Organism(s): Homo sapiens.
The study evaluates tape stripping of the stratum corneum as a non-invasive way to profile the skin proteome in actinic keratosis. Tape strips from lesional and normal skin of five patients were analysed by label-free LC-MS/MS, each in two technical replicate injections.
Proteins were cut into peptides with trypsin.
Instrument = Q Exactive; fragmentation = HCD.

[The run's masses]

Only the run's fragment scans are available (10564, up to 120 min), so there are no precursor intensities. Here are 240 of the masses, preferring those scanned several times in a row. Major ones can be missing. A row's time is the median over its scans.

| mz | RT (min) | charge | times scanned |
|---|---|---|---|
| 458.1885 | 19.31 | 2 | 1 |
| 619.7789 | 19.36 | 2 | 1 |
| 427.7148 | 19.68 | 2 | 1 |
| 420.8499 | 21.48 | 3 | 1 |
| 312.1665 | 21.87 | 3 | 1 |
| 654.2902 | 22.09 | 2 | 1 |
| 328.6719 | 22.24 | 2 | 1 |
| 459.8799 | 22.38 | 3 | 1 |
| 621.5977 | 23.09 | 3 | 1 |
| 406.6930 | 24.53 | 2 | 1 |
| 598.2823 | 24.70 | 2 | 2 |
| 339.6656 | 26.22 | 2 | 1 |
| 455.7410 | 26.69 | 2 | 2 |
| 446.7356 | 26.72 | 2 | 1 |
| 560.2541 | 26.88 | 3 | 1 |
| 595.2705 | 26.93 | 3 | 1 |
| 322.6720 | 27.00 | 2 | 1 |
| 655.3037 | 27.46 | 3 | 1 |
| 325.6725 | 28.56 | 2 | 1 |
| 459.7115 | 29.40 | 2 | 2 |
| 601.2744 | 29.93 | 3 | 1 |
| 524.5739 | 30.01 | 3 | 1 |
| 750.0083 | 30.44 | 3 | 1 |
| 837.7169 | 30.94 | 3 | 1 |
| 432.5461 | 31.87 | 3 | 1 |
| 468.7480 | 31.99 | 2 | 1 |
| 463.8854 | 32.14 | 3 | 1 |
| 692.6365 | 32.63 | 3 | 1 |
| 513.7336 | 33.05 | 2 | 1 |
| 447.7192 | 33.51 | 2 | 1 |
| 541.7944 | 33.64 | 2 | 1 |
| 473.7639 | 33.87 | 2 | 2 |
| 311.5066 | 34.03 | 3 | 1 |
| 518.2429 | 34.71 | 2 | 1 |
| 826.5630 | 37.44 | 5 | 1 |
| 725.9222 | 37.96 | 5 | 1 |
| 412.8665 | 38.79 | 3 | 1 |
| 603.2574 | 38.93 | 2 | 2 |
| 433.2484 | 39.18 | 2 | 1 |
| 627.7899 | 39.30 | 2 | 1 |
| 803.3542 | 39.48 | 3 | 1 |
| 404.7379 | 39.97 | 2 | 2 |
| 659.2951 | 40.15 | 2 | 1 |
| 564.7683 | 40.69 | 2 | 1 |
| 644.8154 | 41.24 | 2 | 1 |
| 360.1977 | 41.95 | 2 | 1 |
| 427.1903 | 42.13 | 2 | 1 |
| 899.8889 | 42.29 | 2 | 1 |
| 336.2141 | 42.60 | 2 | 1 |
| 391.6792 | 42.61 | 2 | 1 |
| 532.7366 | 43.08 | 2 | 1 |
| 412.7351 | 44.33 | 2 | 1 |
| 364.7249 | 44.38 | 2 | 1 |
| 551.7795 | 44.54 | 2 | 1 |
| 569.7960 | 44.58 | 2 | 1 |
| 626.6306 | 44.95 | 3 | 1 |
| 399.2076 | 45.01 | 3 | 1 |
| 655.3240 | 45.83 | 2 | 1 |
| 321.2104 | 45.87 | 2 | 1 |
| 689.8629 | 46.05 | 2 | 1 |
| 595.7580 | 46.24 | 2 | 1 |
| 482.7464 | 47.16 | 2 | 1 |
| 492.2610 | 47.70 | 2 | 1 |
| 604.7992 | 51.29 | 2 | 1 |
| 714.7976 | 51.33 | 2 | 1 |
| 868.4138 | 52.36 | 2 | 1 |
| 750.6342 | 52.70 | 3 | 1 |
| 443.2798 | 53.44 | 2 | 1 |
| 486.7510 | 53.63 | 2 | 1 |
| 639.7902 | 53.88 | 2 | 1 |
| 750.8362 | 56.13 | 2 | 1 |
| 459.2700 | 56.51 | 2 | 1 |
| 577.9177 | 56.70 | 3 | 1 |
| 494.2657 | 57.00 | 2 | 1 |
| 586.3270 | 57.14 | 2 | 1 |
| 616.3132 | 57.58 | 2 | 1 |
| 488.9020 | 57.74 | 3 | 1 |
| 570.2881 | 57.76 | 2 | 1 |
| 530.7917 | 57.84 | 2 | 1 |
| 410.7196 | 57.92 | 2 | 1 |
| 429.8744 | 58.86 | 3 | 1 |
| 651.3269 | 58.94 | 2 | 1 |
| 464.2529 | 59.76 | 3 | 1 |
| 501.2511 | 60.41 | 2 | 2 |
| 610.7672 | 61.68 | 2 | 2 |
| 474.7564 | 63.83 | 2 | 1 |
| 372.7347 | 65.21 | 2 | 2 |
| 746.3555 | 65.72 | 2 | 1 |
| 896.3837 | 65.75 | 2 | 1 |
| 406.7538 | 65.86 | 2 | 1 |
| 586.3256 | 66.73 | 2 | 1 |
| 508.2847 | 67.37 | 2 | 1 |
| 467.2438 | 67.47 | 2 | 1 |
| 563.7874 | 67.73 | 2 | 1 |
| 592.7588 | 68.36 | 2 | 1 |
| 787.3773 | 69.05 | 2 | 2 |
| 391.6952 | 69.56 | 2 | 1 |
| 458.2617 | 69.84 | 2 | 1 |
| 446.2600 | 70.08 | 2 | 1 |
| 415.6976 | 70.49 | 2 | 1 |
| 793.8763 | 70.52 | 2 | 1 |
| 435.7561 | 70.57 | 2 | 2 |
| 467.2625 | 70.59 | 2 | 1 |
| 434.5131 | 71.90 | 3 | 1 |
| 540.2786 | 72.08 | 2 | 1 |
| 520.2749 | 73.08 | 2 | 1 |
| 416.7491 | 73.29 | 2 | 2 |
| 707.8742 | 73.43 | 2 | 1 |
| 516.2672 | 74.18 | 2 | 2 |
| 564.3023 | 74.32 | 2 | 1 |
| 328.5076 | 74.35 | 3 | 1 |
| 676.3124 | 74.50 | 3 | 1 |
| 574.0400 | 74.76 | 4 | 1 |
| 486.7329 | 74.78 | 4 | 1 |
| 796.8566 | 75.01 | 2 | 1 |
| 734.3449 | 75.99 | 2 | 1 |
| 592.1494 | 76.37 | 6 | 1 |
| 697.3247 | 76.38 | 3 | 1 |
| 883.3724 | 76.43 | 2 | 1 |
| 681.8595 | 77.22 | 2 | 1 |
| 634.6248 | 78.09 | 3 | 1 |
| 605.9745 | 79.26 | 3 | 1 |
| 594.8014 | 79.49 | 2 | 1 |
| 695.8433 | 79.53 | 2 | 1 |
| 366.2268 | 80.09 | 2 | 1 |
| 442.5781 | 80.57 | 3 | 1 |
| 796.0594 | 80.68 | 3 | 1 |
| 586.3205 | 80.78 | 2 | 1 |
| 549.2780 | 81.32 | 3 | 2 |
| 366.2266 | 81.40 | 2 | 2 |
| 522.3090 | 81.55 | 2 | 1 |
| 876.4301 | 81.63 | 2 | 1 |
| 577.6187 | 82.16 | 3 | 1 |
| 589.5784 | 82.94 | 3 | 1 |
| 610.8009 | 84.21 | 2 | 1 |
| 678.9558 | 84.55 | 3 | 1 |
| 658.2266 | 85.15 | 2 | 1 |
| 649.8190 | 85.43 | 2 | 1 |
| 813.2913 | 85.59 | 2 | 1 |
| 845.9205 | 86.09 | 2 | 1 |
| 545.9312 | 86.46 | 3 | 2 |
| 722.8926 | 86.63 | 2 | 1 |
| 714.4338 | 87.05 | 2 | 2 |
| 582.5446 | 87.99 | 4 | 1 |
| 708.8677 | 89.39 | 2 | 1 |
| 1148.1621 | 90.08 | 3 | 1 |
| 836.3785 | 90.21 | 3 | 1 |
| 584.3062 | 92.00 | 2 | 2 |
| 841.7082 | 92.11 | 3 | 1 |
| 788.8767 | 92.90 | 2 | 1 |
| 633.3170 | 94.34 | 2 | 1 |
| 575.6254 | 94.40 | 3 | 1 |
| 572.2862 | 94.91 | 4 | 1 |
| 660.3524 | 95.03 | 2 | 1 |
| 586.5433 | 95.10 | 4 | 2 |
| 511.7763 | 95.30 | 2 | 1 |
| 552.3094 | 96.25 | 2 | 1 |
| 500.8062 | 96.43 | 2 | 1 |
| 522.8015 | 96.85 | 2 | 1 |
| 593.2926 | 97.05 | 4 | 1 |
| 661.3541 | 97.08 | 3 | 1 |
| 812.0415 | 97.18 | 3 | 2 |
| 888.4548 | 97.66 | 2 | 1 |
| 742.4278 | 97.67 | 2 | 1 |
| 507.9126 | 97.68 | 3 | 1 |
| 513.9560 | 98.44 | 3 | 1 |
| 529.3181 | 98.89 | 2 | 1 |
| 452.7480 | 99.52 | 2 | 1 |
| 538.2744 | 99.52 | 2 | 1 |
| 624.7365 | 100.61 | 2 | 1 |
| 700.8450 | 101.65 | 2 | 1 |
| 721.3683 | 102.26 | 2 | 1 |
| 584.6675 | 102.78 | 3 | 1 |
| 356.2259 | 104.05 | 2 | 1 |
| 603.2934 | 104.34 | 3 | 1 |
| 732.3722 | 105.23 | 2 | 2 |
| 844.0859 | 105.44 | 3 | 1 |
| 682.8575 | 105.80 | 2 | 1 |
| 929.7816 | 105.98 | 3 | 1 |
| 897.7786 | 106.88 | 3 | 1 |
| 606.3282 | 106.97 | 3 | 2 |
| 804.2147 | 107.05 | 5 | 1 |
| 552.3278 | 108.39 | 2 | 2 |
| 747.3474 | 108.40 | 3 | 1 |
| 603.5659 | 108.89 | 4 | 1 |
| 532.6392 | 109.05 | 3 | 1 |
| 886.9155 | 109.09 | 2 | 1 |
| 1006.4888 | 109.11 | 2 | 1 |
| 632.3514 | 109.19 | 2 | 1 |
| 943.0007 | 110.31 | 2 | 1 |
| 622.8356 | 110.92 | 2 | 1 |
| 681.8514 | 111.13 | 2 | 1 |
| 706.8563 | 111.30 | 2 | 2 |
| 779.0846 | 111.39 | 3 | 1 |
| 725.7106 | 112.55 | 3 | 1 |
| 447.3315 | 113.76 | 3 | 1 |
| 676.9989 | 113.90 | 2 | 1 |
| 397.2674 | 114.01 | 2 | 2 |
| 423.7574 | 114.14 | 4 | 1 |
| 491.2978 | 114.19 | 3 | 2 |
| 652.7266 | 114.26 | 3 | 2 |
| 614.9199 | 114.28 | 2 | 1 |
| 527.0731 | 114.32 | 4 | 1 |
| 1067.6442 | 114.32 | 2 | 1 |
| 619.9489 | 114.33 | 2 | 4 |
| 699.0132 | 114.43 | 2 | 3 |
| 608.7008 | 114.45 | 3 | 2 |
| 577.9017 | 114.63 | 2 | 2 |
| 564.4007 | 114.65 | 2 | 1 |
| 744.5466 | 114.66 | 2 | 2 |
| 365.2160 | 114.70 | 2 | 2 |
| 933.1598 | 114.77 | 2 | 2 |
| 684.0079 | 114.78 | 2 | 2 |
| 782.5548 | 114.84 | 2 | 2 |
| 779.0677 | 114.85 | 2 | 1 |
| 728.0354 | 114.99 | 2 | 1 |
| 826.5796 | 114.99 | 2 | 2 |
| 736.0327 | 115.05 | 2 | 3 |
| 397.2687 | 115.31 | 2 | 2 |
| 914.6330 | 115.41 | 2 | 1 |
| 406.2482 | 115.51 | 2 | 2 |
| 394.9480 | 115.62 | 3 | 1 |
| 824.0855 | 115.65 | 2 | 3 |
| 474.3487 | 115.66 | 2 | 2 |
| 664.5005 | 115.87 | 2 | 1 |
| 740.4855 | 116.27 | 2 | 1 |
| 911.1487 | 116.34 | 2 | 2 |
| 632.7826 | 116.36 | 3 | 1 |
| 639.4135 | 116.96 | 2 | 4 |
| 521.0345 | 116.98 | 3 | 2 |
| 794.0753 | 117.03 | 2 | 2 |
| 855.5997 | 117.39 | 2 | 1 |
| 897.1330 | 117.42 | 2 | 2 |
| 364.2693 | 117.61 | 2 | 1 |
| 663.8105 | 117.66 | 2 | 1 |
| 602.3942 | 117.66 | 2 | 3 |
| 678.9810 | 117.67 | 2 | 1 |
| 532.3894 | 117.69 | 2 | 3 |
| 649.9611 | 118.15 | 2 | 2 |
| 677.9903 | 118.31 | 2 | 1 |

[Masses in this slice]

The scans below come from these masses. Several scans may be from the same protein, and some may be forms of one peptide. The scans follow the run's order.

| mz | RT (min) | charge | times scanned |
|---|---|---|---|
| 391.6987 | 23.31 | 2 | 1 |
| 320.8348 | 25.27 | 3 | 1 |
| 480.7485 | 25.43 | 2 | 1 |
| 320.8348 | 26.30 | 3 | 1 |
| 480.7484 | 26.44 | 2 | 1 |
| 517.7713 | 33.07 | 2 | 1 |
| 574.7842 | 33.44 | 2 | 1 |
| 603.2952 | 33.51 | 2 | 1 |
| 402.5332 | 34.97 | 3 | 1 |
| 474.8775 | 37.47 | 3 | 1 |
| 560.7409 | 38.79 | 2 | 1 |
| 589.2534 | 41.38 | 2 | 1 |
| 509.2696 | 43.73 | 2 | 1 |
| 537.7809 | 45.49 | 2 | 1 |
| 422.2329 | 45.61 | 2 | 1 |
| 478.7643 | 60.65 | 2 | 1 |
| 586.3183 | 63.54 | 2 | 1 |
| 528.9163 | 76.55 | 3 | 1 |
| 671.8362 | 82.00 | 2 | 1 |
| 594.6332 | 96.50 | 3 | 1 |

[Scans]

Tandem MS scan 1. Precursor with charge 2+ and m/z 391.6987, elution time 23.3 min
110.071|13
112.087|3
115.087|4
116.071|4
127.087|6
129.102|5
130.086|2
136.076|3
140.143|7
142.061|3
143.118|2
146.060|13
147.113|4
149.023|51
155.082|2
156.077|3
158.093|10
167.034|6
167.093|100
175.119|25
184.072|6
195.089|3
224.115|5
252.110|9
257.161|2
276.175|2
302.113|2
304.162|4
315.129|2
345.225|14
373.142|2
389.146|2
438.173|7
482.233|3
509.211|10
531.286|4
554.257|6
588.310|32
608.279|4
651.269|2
Peak identities: 175.119 -> y1 +R; 345.225 -> y3 +AV; 531.286 -> y5 +AD; 588.310 -> y6 +G; 252.110 -> b2 +H[Carbamidomethyl]G; 438.173 -> b4 +AD; 509.211 -> b5 +A; 608.279 -> b6 +V; 158.093 -> y1-NH3; 257.161 -> y2-NH3; 167.093 -> a1; 224.115 -> a2; 315.129 -> int. GADA; 110.071 -> imm. H; 112.087 -> imm. R-NH3
Possible peptides:
#1 H[Carbamidomethyl]GADAVR: 0.50
#2 [Carbamidomethyl]-HGADAVR: 0.40

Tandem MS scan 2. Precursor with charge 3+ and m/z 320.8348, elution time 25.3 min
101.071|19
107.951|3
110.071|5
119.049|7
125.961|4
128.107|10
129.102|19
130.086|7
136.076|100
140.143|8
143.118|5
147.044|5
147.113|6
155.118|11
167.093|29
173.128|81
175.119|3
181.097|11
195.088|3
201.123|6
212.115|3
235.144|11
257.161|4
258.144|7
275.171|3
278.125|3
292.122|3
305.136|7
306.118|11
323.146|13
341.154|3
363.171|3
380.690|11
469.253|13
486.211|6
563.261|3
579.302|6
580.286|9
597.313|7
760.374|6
Peak identities: 147.113 -> y1 +K; 275.171 -> y2 +Q; 469.253 -> y3 +H[Carbamidomethyl]; 597.313 -> y4 +Q; 760.374 -> y5 +Y; 380.690 -> y5^2; 201.123 -> b2 +TV; 129.102 -> y1-H2O; 130.086 -> y1-NH3; 257.161 -> y2-H2O; 258.144 -> y2-NH3; 579.302 -> y4-H2O; 580.286 -> y4-NH3; 173.128 -> a2; 323.146 -> int. QH[Carbamidomethyl]; 486.211 -> int. YQH[Carbamidomethyl]; 101.071 -> imm. Q; 110.071 -> imm. H; 136.076 -> imm. Y
Possible peptides:
#1 TVYQH[Carbamidomethyl]QK: 0.90

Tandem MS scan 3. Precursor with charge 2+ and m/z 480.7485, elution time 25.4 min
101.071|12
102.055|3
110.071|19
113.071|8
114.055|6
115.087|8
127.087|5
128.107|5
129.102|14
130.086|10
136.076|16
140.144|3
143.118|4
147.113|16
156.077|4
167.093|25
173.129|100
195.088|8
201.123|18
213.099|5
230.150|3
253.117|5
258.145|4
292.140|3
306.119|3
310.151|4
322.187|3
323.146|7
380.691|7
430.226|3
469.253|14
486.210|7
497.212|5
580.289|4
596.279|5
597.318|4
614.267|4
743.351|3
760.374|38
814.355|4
The same neutral mass as scan 2, in a different charge state and at about the same time. Shared peaks include that scan's b2, y1, y3, y5 and y5^2.
Peak identities: 147.113 -> y1 +K; 469.253 -> y3 +H[Carbamidomethyl]Q; 760.374 -> y5 +YQ; 380.691 -> y5^2; 430.226 -> y6^2 +V; 201.123 -> b2 +TV; 129.102 -> y1-H2O; 130.086 -> y1-NH3; 258.145 -> y2-NH3; 580.289 -> y4-NH3; 743.351 -> y5-NH3; 173.129 -> a2; 323.146 -> int. QH[Carbamidomethyl]; 486.210 -> int. YQH[Carbamidomethyl]; 614.267 -> int. YQH[Carbamidomethyl]Q; 101.071 -> imm. Q; 110.071 -> imm. H; 136.076 -> imm. Y
Possible peptides:
#1 TVYQH[Carbamidomethyl]QK: 0.75

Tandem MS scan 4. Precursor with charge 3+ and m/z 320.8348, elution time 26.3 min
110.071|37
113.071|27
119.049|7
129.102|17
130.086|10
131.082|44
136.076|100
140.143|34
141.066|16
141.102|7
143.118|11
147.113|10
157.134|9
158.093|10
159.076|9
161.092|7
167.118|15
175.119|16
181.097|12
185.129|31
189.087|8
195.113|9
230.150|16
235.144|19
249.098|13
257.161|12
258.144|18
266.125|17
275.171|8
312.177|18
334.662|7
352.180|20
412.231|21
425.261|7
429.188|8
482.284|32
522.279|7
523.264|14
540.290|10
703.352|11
Peak identities: 147.113 -> y1 +K; 275.171 -> y2 +Q; 412.231 -> y3 +H; 540.290 -> y4 +Q; 703.352 -> y5 +Y; 352.180 -> y5^2; 159.076 -> b1 +[Carbamidomethyl]-T; 258.144 -> b2 +V; 129.102 -> y1-H2O; 130.086 -> y1-NH3; 257.161 -> y2-H2O; 522.279 -> y4-H2O; 523.264 -> y4-NH3; 334.662 -> b5-H2O^2; 131.082 -> a1; 230.150 -> a2; 266.125 -> int. QH; 429.188 -> int. YQH; 110.071 -> imm. H; 136.076 -> imm. Y
Possible peptides:
#1 [Carbamidomethyl]-TVYQHQK: 0.85

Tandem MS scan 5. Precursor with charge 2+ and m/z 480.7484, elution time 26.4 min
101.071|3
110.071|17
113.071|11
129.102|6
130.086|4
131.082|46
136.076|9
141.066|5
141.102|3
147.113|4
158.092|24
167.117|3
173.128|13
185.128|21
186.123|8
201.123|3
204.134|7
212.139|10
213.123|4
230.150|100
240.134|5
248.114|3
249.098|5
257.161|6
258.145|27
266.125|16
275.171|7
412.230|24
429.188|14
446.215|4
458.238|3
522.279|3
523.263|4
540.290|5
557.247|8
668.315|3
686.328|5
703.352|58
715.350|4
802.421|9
The same neutral mass as scan 4, in a different charge state and at about the same time. The peaks in common include scan 4's b2, y1, y2, y3, y4 and y5.
Peak identities: 147.113 -> y1 +K; 275.171 -> y2 +Q; 412.230 -> y3 +H; 540.290 -> y4 +Q; 703.352 -> y5 +Y; 802.421 -> y6 +V; 258.145 -> b2 +[Carbamidomethyl]-TV; 686.328 -> b5 +YQH; 129.102 -> y1-H2O; 130.086 -> y1-NH3; 257.161 -> y2-H2O; 522.279 -> y4-H2O; 523.263 -> y4-NH3; 240.134 -> b2-H2O; 668.315 -> b5-H2O; 131.082 -> a1; 230.150 -> a2; 266.125 -> int. QH; 429.188 -> int. YQH; 557.247 -> int. YQHQ; 101.071 -> imm. Q; 110.071 -> imm. H; 136.076 -> imm. Y
Possible peptides:
#1 [Carbamidomethyl]-TVYQHQK: 0.85

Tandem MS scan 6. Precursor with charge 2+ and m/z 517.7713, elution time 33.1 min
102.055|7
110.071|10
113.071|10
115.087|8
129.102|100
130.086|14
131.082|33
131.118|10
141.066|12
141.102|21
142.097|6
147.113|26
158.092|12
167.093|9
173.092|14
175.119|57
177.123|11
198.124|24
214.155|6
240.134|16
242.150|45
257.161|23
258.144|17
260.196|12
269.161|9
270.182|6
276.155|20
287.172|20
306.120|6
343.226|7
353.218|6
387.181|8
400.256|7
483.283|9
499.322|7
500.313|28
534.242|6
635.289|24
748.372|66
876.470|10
Peak identities: 147.113 -> y1 +K; 276.155 -> y2 +E; 534.242 -> y4 +EE; 635.289 -> y5 +T; 748.372 -> y6 +L; 876.470 -> y7 +K; 287.172 -> b2 +[Carbamidomethyl]-TK; 400.256 -> b3 +L; 129.102 -> y1-H2O; 130.086 -> y1-NH3; 258.144 -> y2-H2O; 269.161 -> b2-H2O; 242.150 -> b4-H2O^2; 131.082 -> a1; 102.055 -> imm. E
Possible peptides:
#1 [Carbamidomethyl]-TKLTEEEK: 0.90

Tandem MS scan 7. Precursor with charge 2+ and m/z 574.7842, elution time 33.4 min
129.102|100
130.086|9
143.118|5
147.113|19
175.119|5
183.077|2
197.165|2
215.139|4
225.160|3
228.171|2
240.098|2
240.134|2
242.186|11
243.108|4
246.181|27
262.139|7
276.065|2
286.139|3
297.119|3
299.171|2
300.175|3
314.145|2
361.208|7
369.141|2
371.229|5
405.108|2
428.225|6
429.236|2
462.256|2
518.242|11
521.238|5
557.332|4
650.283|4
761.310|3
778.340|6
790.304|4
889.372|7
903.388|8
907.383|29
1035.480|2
Peak identities: 147.113 -> y1 +K; 246.181 -> y2 +V; 361.208 -> y3 +D; 521.238 -> y4 +C[Carbamidomethyl]; 650.283 -> y5 +E; 778.340 -> y6 +Q; 907.383 -> y7 +E; 1035.480 -> y8 +K; 518.242 -> y8^2; 242.186 -> b2 +LK; 371.229 -> b3 +E; 903.388 -> b7; 129.102 -> y1-H2O; 130.086 -> y1-NH3; 228.171 -> y2-H2O; 761.310 -> y6-NH3; 889.372 -> y7-H2O; 225.160 -> b2-NH3; 276.065 -> int. C[Carbamidomethyl]D; 405.108 -> int. EC[Carbamidomethyl]D
Possible peptides:
#1 LKEQEC[Carbamidomethyl]DVK: 0.99

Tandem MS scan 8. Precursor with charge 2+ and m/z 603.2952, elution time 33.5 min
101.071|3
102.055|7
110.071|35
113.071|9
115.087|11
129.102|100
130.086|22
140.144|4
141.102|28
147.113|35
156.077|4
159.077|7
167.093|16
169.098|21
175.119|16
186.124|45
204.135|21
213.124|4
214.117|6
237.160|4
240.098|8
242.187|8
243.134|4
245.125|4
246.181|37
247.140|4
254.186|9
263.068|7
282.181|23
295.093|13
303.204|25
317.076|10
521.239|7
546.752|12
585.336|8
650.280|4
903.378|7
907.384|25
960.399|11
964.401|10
Peak identities: 147.113 -> y1 +K; 246.181 -> y2 +V; 521.239 -> y4 +C[Carbamidomethyl]D; 650.280 -> y5 +E; 964.401 -> y7 +E[Carbamidomethyl]Q; 546.752 -> y8^2 +K; 242.187 -> b2 +LK; 960.399 -> b7; 129.102 -> y1-H2O; 130.086 -> y1-NH3; 101.071 -> imm. Q; 102.055 -> imm. E
Possible peptides:
#1 LKE[Carbamidomethyl]QEC[Carbamidomethyl]DVK: 0.45
#2 [Carbamidomethyl]-LKEQEC[Carbamidomethyl]DVK: 0.15
#3 LK[Carbamidomethyl]EQEC[Carbamidomethyl]DVK: 0.10

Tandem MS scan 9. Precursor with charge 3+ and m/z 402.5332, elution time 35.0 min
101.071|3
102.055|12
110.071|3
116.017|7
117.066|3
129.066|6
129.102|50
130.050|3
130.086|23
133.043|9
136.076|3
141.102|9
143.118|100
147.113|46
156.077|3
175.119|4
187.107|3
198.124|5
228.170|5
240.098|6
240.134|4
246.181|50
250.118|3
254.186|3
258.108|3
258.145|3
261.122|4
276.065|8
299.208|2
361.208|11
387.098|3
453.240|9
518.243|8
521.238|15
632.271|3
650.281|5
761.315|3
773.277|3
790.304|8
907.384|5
Relative to scan 7, this peptide measures about 57.02 Da heavier. Shared peaks include that scan's y1, y2, y3, y4, y5, y7 and y8^2. Moved by the same mass: scan 7's b2 to 299.208.
Peak identities: 147.113 -> y1 +K; 246.181 -> y2 +V; 361.208 -> y3 +D; 521.238 -> y4 +C[Carbamidomethyl]; 261.122 -> y4^2; 650.281 -> y5 +E; 907.384 -> y7 +EQ; 518.243 -> y8^2 +K; 299.208 -> b2 +[Carbamidomethyl]-LK; 129.102 -> y1-H2O; 130.086 -> y1-NH3; 228.170 -> y2-H2O; 632.271 -> y5-H2O; 761.315 -> y6-NH3; 141.102 -> b2-H2O^2; 143.118 -> a1; 240.098 -> int. EQ-H2O; 240.134 -> int. KE-H2O; 258.108 -> int. EQ; 258.145 -> int. KE; 276.065 -> int. C[Carbamidomethyl]D; 101.071 -> imm. Q; 102.055 -> imm. E; 133.043 -> imm. C(cam)
Possible peptides:
#1 [Carbamidomethyl]-LKEQEC[Carbamidomethyl]DVK: 0.90

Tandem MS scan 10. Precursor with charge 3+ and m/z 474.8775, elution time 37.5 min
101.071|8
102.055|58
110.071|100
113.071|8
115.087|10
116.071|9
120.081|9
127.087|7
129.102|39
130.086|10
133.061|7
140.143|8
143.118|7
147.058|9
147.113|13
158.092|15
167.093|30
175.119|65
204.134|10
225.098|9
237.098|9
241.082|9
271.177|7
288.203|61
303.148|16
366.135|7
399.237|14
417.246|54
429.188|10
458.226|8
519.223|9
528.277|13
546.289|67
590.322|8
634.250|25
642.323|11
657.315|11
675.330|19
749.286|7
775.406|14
Peak identities: 175.119 -> y1 +R; 288.203 -> y2 +I; 417.246 -> y3 +E; 546.289 -> y4 +E; 675.330 -> y5 +E; 303.148 -> b2 +[Carbamyl]-MK; 519.223 -> b4 +DT; 634.250 -> b5 +D; 158.092 -> y1-NH3; 271.177 -> y2-NH3; 399.237 -> y3-H2O; 528.277 -> y4-H2O; 657.315 -> y5-H2O; 366.135 -> b6-NH3^2; 147.058 -> a1; 102.055 -> imm. E
Possible peptides:
#1 [Carbamyl]-MKDTDNEEEIR: 0.90

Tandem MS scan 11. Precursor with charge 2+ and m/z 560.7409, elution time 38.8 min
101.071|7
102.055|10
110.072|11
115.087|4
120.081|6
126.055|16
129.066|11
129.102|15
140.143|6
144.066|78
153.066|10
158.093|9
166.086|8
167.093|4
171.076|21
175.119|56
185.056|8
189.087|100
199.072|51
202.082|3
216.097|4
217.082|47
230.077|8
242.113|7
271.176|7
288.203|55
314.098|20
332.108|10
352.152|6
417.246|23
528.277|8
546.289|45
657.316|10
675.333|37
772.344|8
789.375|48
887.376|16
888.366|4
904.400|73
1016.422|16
Relative to scan 10, the neutral mass is about 302.14 Da lighter. Shared peaks include that scan's y1, y2, y3, y4 and y5. Moved by the same mass: that scan's b4 to 217.082 (b2 here), b5 to 332.108 (b3 here).
Peak identities: 175.119 -> y1 +R; 288.203 -> y2 +I; 417.246 -> y3 +E; 546.289 -> y4 +E; 675.333 -> y5 +E; 789.375 -> y6 +N; 904.400 -> y7 +D; 217.082 -> b2 +DT; 332.108 -> b3 +D; 158.093 -> y1-NH3; 271.176 -> y2-NH3; 528.277 -> y4-H2O; 657.316 -> y5-H2O; 772.344 -> y6-NH3; 887.376 -> y7-NH3; 199.072 -> b2-H2O; 314.098 -> b3-H2O; 189.087 -> a2; 202.082 -> int. DN-CO; 230.077 -> int. DN; 102.055 -> imm. E
Possible peptides:
#1 DTDNEEEIR: 0.99

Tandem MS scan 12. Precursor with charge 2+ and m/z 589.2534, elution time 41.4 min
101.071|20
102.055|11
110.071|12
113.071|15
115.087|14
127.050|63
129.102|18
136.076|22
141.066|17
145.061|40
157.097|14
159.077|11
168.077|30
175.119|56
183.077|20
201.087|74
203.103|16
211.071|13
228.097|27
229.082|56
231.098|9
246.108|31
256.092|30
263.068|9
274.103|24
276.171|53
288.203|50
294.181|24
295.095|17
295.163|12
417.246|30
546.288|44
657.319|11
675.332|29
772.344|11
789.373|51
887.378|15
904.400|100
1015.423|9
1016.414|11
Against scan 11, this peptide measures about 57.03 Da heavier. Shared peaks include that scan's y1, y2, y3, y4, y5, y6 and y7. Shifted by that mass: that scan's b2 to 274.103.
Peak identities: 175.119 -> y1 +R; 288.203 -> y2 +I; 417.246 -> y3 +E; 546.288 -> y4 +E; 675.332 -> y5 +E; 789.373 -> y6 +N; 904.400 -> y7 +D; 274.103 -> b2 +[Carbamidomethyl]-DT; 657.319 -> y5-H2O; 772.344 -> y6-NH3; 887.378 -> y7-NH3; 256.092 -> b2-H2O; 145.061 -> a1; 246.108 -> a2; 102.055 -> imm. E
Possible peptides:
#1 [Carbamidomethyl]-DTDNEEEIR: 0.70

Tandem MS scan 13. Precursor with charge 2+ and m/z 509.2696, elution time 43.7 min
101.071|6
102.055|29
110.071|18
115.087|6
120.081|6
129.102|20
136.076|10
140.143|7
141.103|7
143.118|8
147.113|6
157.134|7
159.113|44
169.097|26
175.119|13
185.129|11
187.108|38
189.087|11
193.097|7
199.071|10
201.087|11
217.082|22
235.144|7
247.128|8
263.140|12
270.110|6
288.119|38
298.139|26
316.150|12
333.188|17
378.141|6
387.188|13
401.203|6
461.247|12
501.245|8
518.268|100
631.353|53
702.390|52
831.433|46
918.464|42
Peak identities: 175.119 -> y1 +R; 333.188 -> y3 +GT; 461.247 -> y4 +Q; 518.268 -> y5 +G; 631.353 -> y6 +L; 702.390 -> y7 +A; 831.433 -> y8 +E; 918.464 -> y9 +S; 187.108 -> b2 +VS; 316.150 -> b3 +E; 387.188 -> b4 +A; 501.245 -> y5-NH3; 169.097 -> b2-H2O; 298.139 -> b3-H2O; 159.113 -> a2; 157.134 -> int. AL-CO; 185.129 -> int. AL; 189.087 -> int. SE-CO; 199.071 -> int. SE-H2O; 201.087 -> int. EA; 217.082 -> int. SE; 270.110 -> int. SEA-H2O; 288.119 -> int. SEA; 401.203 -> int. SEAL; 101.071 -> imm. Q; 102.055 -> imm. E
Possible peptides:
#1 VSEALGQGTR: 0.99

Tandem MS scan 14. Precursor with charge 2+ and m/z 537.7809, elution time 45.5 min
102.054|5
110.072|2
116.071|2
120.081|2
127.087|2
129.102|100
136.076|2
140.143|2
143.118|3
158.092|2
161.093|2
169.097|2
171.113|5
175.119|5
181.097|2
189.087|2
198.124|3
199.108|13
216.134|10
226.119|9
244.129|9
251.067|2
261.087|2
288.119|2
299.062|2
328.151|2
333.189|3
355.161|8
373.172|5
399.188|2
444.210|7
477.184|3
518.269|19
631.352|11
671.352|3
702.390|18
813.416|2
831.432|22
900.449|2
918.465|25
Compared with scan 13, the neutral mass is about 57.02 Da heavier. Recurring here: that scan's y1, y3, y5, y6, y7, y8 and y9. Shifted by that mass: that scan's b2 to 244.129, b3 to 373.172, b4 to 444.210.
Peak identities: 175.119 -> y1 +R; 333.189 -> y3 +GT; 518.269 -> y5 +GQ; 631.352 -> y6 +L; 702.390 -> y7 +A; 831.432 -> y8 +E; 918.465 -> y9 +S; 244.129 -> b2 +[Carbamidomethyl]-VS; 373.172 -> b3 +E; 444.210 -> b4 +A; 900.449 -> b9; 158.092 -> y1-NH3; 813.416 -> y8-H2O; 226.119 -> b2-H2O; 355.161 -> b3-H2O; 129.102 -> a1; 216.134 -> a2; 143.118 -> int. LG-CO; 171.113 -> int. LG; 288.119 -> int. SEA; 102.054 -> imm. E
Possible peptides:
#1 [Carbamidomethyl]-VSEALGQGTR: 0.85

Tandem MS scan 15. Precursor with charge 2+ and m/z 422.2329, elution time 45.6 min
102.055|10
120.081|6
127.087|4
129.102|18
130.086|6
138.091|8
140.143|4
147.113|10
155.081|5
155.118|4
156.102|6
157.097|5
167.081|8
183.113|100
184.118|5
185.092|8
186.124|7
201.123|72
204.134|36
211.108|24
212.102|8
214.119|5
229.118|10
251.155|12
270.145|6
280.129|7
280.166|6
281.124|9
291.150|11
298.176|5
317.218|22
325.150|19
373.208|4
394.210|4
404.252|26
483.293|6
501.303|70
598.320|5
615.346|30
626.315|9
Peak identities: 147.113 -> y1 +K; 204.134 -> y2 +G; 317.218 -> y3 +L; 404.252 -> y4 +S; 501.303 -> y5 +P; 251.155 -> y5^2; 615.346 -> y6 +N; 229.118 -> b2 +EV; 129.102 -> y1-H2O; 130.086 -> y1-NH3; 186.124 -> y2-H2O; 483.293 -> y5-H2O; 598.320 -> y6-NH3; 211.108 -> b2-H2O; 325.150 -> b3-H2O; 102.055 -> a1; 201.123 -> a2; 157.097 -> int. PS-CO; 167.081 -> int. PS-H2O; 185.092 -> int. PS; 212.102 -> int. NP; 214.119 -> int. VN; 280.166 -> int. PSL-H2O; 298.176 -> int. PSL
Possible peptides:
#1 EVNPSLGK: 0.99

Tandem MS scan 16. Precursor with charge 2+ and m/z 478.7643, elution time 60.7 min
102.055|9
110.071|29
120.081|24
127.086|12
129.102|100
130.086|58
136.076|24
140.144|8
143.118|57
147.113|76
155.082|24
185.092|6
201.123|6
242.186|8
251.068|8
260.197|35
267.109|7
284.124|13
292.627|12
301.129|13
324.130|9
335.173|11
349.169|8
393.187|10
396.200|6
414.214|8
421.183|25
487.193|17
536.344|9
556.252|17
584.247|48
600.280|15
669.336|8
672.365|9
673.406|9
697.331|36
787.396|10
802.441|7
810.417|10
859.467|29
Peak identities: 147.113 -> y1 +K; 260.197 -> y2 +L; 536.344 -> y4 +YI; 673.406 -> y5 +H; 802.441 -> y6 +E; 859.467 -> y7 +G; 155.082 -> b2 +PG; 284.124 -> b3 +E; 421.183 -> b4 +H; 584.247 -> b5 +Y; 292.627 -> b5^2; 697.331 -> b6 +I; 349.169 -> b6^2; 810.417 -> b7 +L; 129.102 -> y1-H2O; 130.086 -> y1-NH3; 242.186 -> y2-H2O; 127.086 -> a2; 393.187 -> a4; 556.252 -> a5; 669.336 -> a6; 267.109 -> int. EH; 301.129 -> int. HY; 324.130 -> int. GEH; 414.214 -> int. HYI; 487.193 -> int. GEHY; 102.055 -> imm. E; 110.071 -> imm. H; 136.076 -> imm. Y
Possible peptides:
#1 PGEHYILK: 0.99

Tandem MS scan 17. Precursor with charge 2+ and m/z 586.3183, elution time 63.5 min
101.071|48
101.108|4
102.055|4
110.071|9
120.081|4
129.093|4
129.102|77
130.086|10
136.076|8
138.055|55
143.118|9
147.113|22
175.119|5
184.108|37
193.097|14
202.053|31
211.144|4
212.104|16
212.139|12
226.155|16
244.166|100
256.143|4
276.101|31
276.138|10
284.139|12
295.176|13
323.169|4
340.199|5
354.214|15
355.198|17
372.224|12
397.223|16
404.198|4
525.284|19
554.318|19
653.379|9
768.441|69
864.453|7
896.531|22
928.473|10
Peak identities: 147.113 -> y1 +K; 244.166 -> y2 +P; 372.224 -> y3 +Q; 768.441 -> y6 +PWI; 896.531 -> y7 +K; 276.101 -> b2 +[Carbamidomethyl]-AM[Oxidation]; 404.198 -> b3 +K; 928.473 -> b7; 129.102 -> y1-H2O; 130.086 -> y1-NH3; 226.155 -> y2-H2O; 354.214 -> y3-H2O; 355.198 -> y3-NH3; 212.104 -> b2-CH4SO; 340.199 -> b3-CH4SO; 101.071 -> a1; 554.318 -> parent-CH4SO^2; 256.143 -> int. PW-CO; 276.138 -> int. M[Oxidation]K; 284.139 -> int. PW; 397.223 -> int. PWI; 525.284 -> int. PWIQ; 101.108 -> imm. K
Possible peptides:
#1 [Carbamidomethyl]-AM[Oxidation]KPWIQPK: 0.90

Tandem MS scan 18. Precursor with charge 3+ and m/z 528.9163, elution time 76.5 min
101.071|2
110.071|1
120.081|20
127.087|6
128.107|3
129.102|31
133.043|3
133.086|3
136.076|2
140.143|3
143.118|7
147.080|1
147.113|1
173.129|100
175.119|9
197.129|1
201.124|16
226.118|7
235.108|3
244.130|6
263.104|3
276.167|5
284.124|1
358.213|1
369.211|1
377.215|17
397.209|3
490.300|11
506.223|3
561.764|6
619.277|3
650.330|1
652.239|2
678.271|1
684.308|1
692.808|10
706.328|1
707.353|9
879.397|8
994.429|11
Peak identities: 175.119 -> y1 +R; 276.167 -> y2 +T; 377.215 -> y3 +T; 490.300 -> y4 +I; 650.330 -> y5 +C[Carbamidomethyl]; 707.353 -> y6 +G; 879.397 -> y8 +GD; 994.429 -> y9 +D; 561.764 -> y10^2 +K; 619.277 -> y11^2 +D; 692.808 -> y12^2 +F; 201.124 -> b2 +SL; 684.308 -> y12-NH3^2; 173.129 -> a2; 235.108 -> int. FD-CO; 244.130 -> int. DK; 263.104 -> int. FD; 506.223 -> int. FDKD; 120.081 -> imm. F; 133.043 -> imm. C(cam)
Possible peptides:
#1 SLFDKDGDGC[Carbamidomethyl]ITTR: 0.99

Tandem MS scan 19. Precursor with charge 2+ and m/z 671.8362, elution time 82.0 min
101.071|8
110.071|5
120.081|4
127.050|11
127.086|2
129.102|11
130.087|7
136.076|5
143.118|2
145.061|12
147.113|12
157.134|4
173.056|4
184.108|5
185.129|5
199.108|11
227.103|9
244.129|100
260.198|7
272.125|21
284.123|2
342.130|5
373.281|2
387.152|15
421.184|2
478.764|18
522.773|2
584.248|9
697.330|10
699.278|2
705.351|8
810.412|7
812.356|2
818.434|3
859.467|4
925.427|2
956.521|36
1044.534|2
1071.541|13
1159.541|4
Against scan 16, this peptide measures about 386.14 Da heavier. Shared peaks include scan 16's y1, y2 and y7.
Peak identities: 147.113 -> y1 +K; 260.198 -> y2 +L; 373.281 -> y3 +I; 859.467 -> y7; 956.521 -> y8 +P; 478.764 -> y8^2; 1071.541 -> y9 +D; 173.056 -> b1 +[Carbamidomethyl]-D; 272.125 -> b2 +V; 387.152 -> b3 +D; 129.102 -> y1-H2O; 130.087 -> y1-NH3; 145.061 -> a1; 244.129 -> a2; 284.123 -> int. PGE; 421.184 -> int. PGEH; 584.248 -> int. PGEHY; 697.330 -> int. PGEHYI; 110.071 -> imm. H; 136.076 -> imm. Y
Possible peptides:
#1 [Carbamidomethyl]-DVDPGEHYILK: 0.85
#2 D[Carbamidomethyl]VDPGEHYILK: 0.05

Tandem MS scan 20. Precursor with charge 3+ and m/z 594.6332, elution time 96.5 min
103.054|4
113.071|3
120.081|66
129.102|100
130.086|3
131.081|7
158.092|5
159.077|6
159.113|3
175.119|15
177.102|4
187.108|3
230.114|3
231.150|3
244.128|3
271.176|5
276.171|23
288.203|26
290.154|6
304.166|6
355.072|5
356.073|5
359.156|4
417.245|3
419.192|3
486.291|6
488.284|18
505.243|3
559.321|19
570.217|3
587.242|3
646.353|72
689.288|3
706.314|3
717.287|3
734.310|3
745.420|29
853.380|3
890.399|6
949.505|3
Peak identities: 175.119 -> y1 +R; 288.203 -> y2 +L; 417.245 -> y3 +E; 488.284 -> y4 +A; 559.321 -> y5 +A; 646.353 -> y6 +S; 745.420 -> y7 +V; 949.505 -> y9 +GF; 304.166 -> b2 +[Carbamidomethyl]-VF; 419.192 -> b3 +D; 890.399 -> b8; 158.092 -> y1-NH3; 271.176 -> y2-NH3; 129.102 -> a1; 276.171 -> a2; 131.081 -> int. SA-CO; 159.077 -> int. SA; 159.113 -> int. VS-CO; 187.108 -> int. VS; 230.114 -> int. SAA; 244.128 -> int. DK; 359.156 -> int. DKD; 120.081 -> imm. F
Possible peptides:
#1 [Carbamidomethyl]-VFDKDGNGFVSAAELR: 0.75

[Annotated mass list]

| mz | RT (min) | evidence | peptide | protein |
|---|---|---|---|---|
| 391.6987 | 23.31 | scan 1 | H[Carbamidomethyl]GADAVR (site uncertain) | DMKN |
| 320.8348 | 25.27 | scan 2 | TVYQH[Carbamidomethyl]QK | CSN1S2 of Bos taurus, a contaminant |
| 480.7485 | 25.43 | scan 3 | TVYQH[Carbamidomethyl]QK (uncertain) | CSN1S2 of Bos taurus, a contaminant, if the peptide is right |
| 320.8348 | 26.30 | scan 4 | [Carbamidomethyl]-TVYQHQK | CSN1S2 of Bos taurus, a contaminant |
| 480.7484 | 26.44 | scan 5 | [Carbamidomethyl]-TVYQHQK | CSN1S2 of Bos taurus, a contaminant |
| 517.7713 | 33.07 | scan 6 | [Carbamidomethyl]-TKLTEEEK | CSN1S2 of Bos taurus, a contaminant |
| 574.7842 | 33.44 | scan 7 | LKEQEC[Carbamidomethyl]DVK | ARG1 |
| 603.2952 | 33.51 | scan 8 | LKE[Carbamidomethyl]QEC[Carbamidomethyl]DVK (only a guess) | ARG1, if the peptide is right |
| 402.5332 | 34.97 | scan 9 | [Carbamidomethyl]-LKEQEC[Carbamidomethyl]DVK | ARG1 |
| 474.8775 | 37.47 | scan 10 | [Carbamyl]-MKDTDNEEEIR | CALML3 |
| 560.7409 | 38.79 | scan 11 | DTDNEEEIR | CALML3 |
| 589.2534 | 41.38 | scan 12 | [Carbamidomethyl]-DTDNEEEIR (uncertain) | CALML3, if the peptide is right |
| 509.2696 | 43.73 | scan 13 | VSEALGQGTR | DMKN |
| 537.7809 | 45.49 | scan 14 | [Carbamidomethyl]-VSEALGQGTR | DMKN |
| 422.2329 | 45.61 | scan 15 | EVNPSLGK | ARG1 |
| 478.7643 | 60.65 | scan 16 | PGEHYILK | ARG1 |
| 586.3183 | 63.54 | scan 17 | [Carbamidomethyl]-AM[Oxidation]KPWIQPK | CSN1S2 of Bos taurus, a contaminant |
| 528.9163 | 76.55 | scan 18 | SLFDKDGDGC[Carbamidomethyl]ITTR | CALML3 |
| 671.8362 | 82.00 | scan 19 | [Carbamidomethyl]-DVDPGEHYILK (site uncertain) | ARG1 |
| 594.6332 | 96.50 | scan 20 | [Carbamidomethyl]-VFDKDGNGFVSAAELR (uncertain) | CALML3, if the peptide is right |

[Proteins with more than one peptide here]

- Scans 1, 13 and 14: 2 peptides of Dermokine (DMKN, Q6E0U4). These scans cover residues 67-76 and 123-129 of its 476 residues.
- Scans 2, 4, 5, 6 and 17: 3 peptides of Alpha-S2-casein (CSN1S2, P02663, Bos taurus), a common contaminant. These scans cover residues 166-173 and 197-212 of its 222 residues. Scan 3 may belong here too.
- Scans 7, 9, 15, 16 and 19: 4 peptides of Arginase-1 (ARG1, P05089). These scans cover residues 40-48, 181-191 and 277-284 of its 322 residues. Scan 8 may belong here too.
- Scans 10, 11 and 18: 3 peptides of Calmodulin-like protein 3 (CALML3, P27482). These scans cover residues 18-31 and 77-87 of its 149 residues. Scans 12 and 20 may belong here too.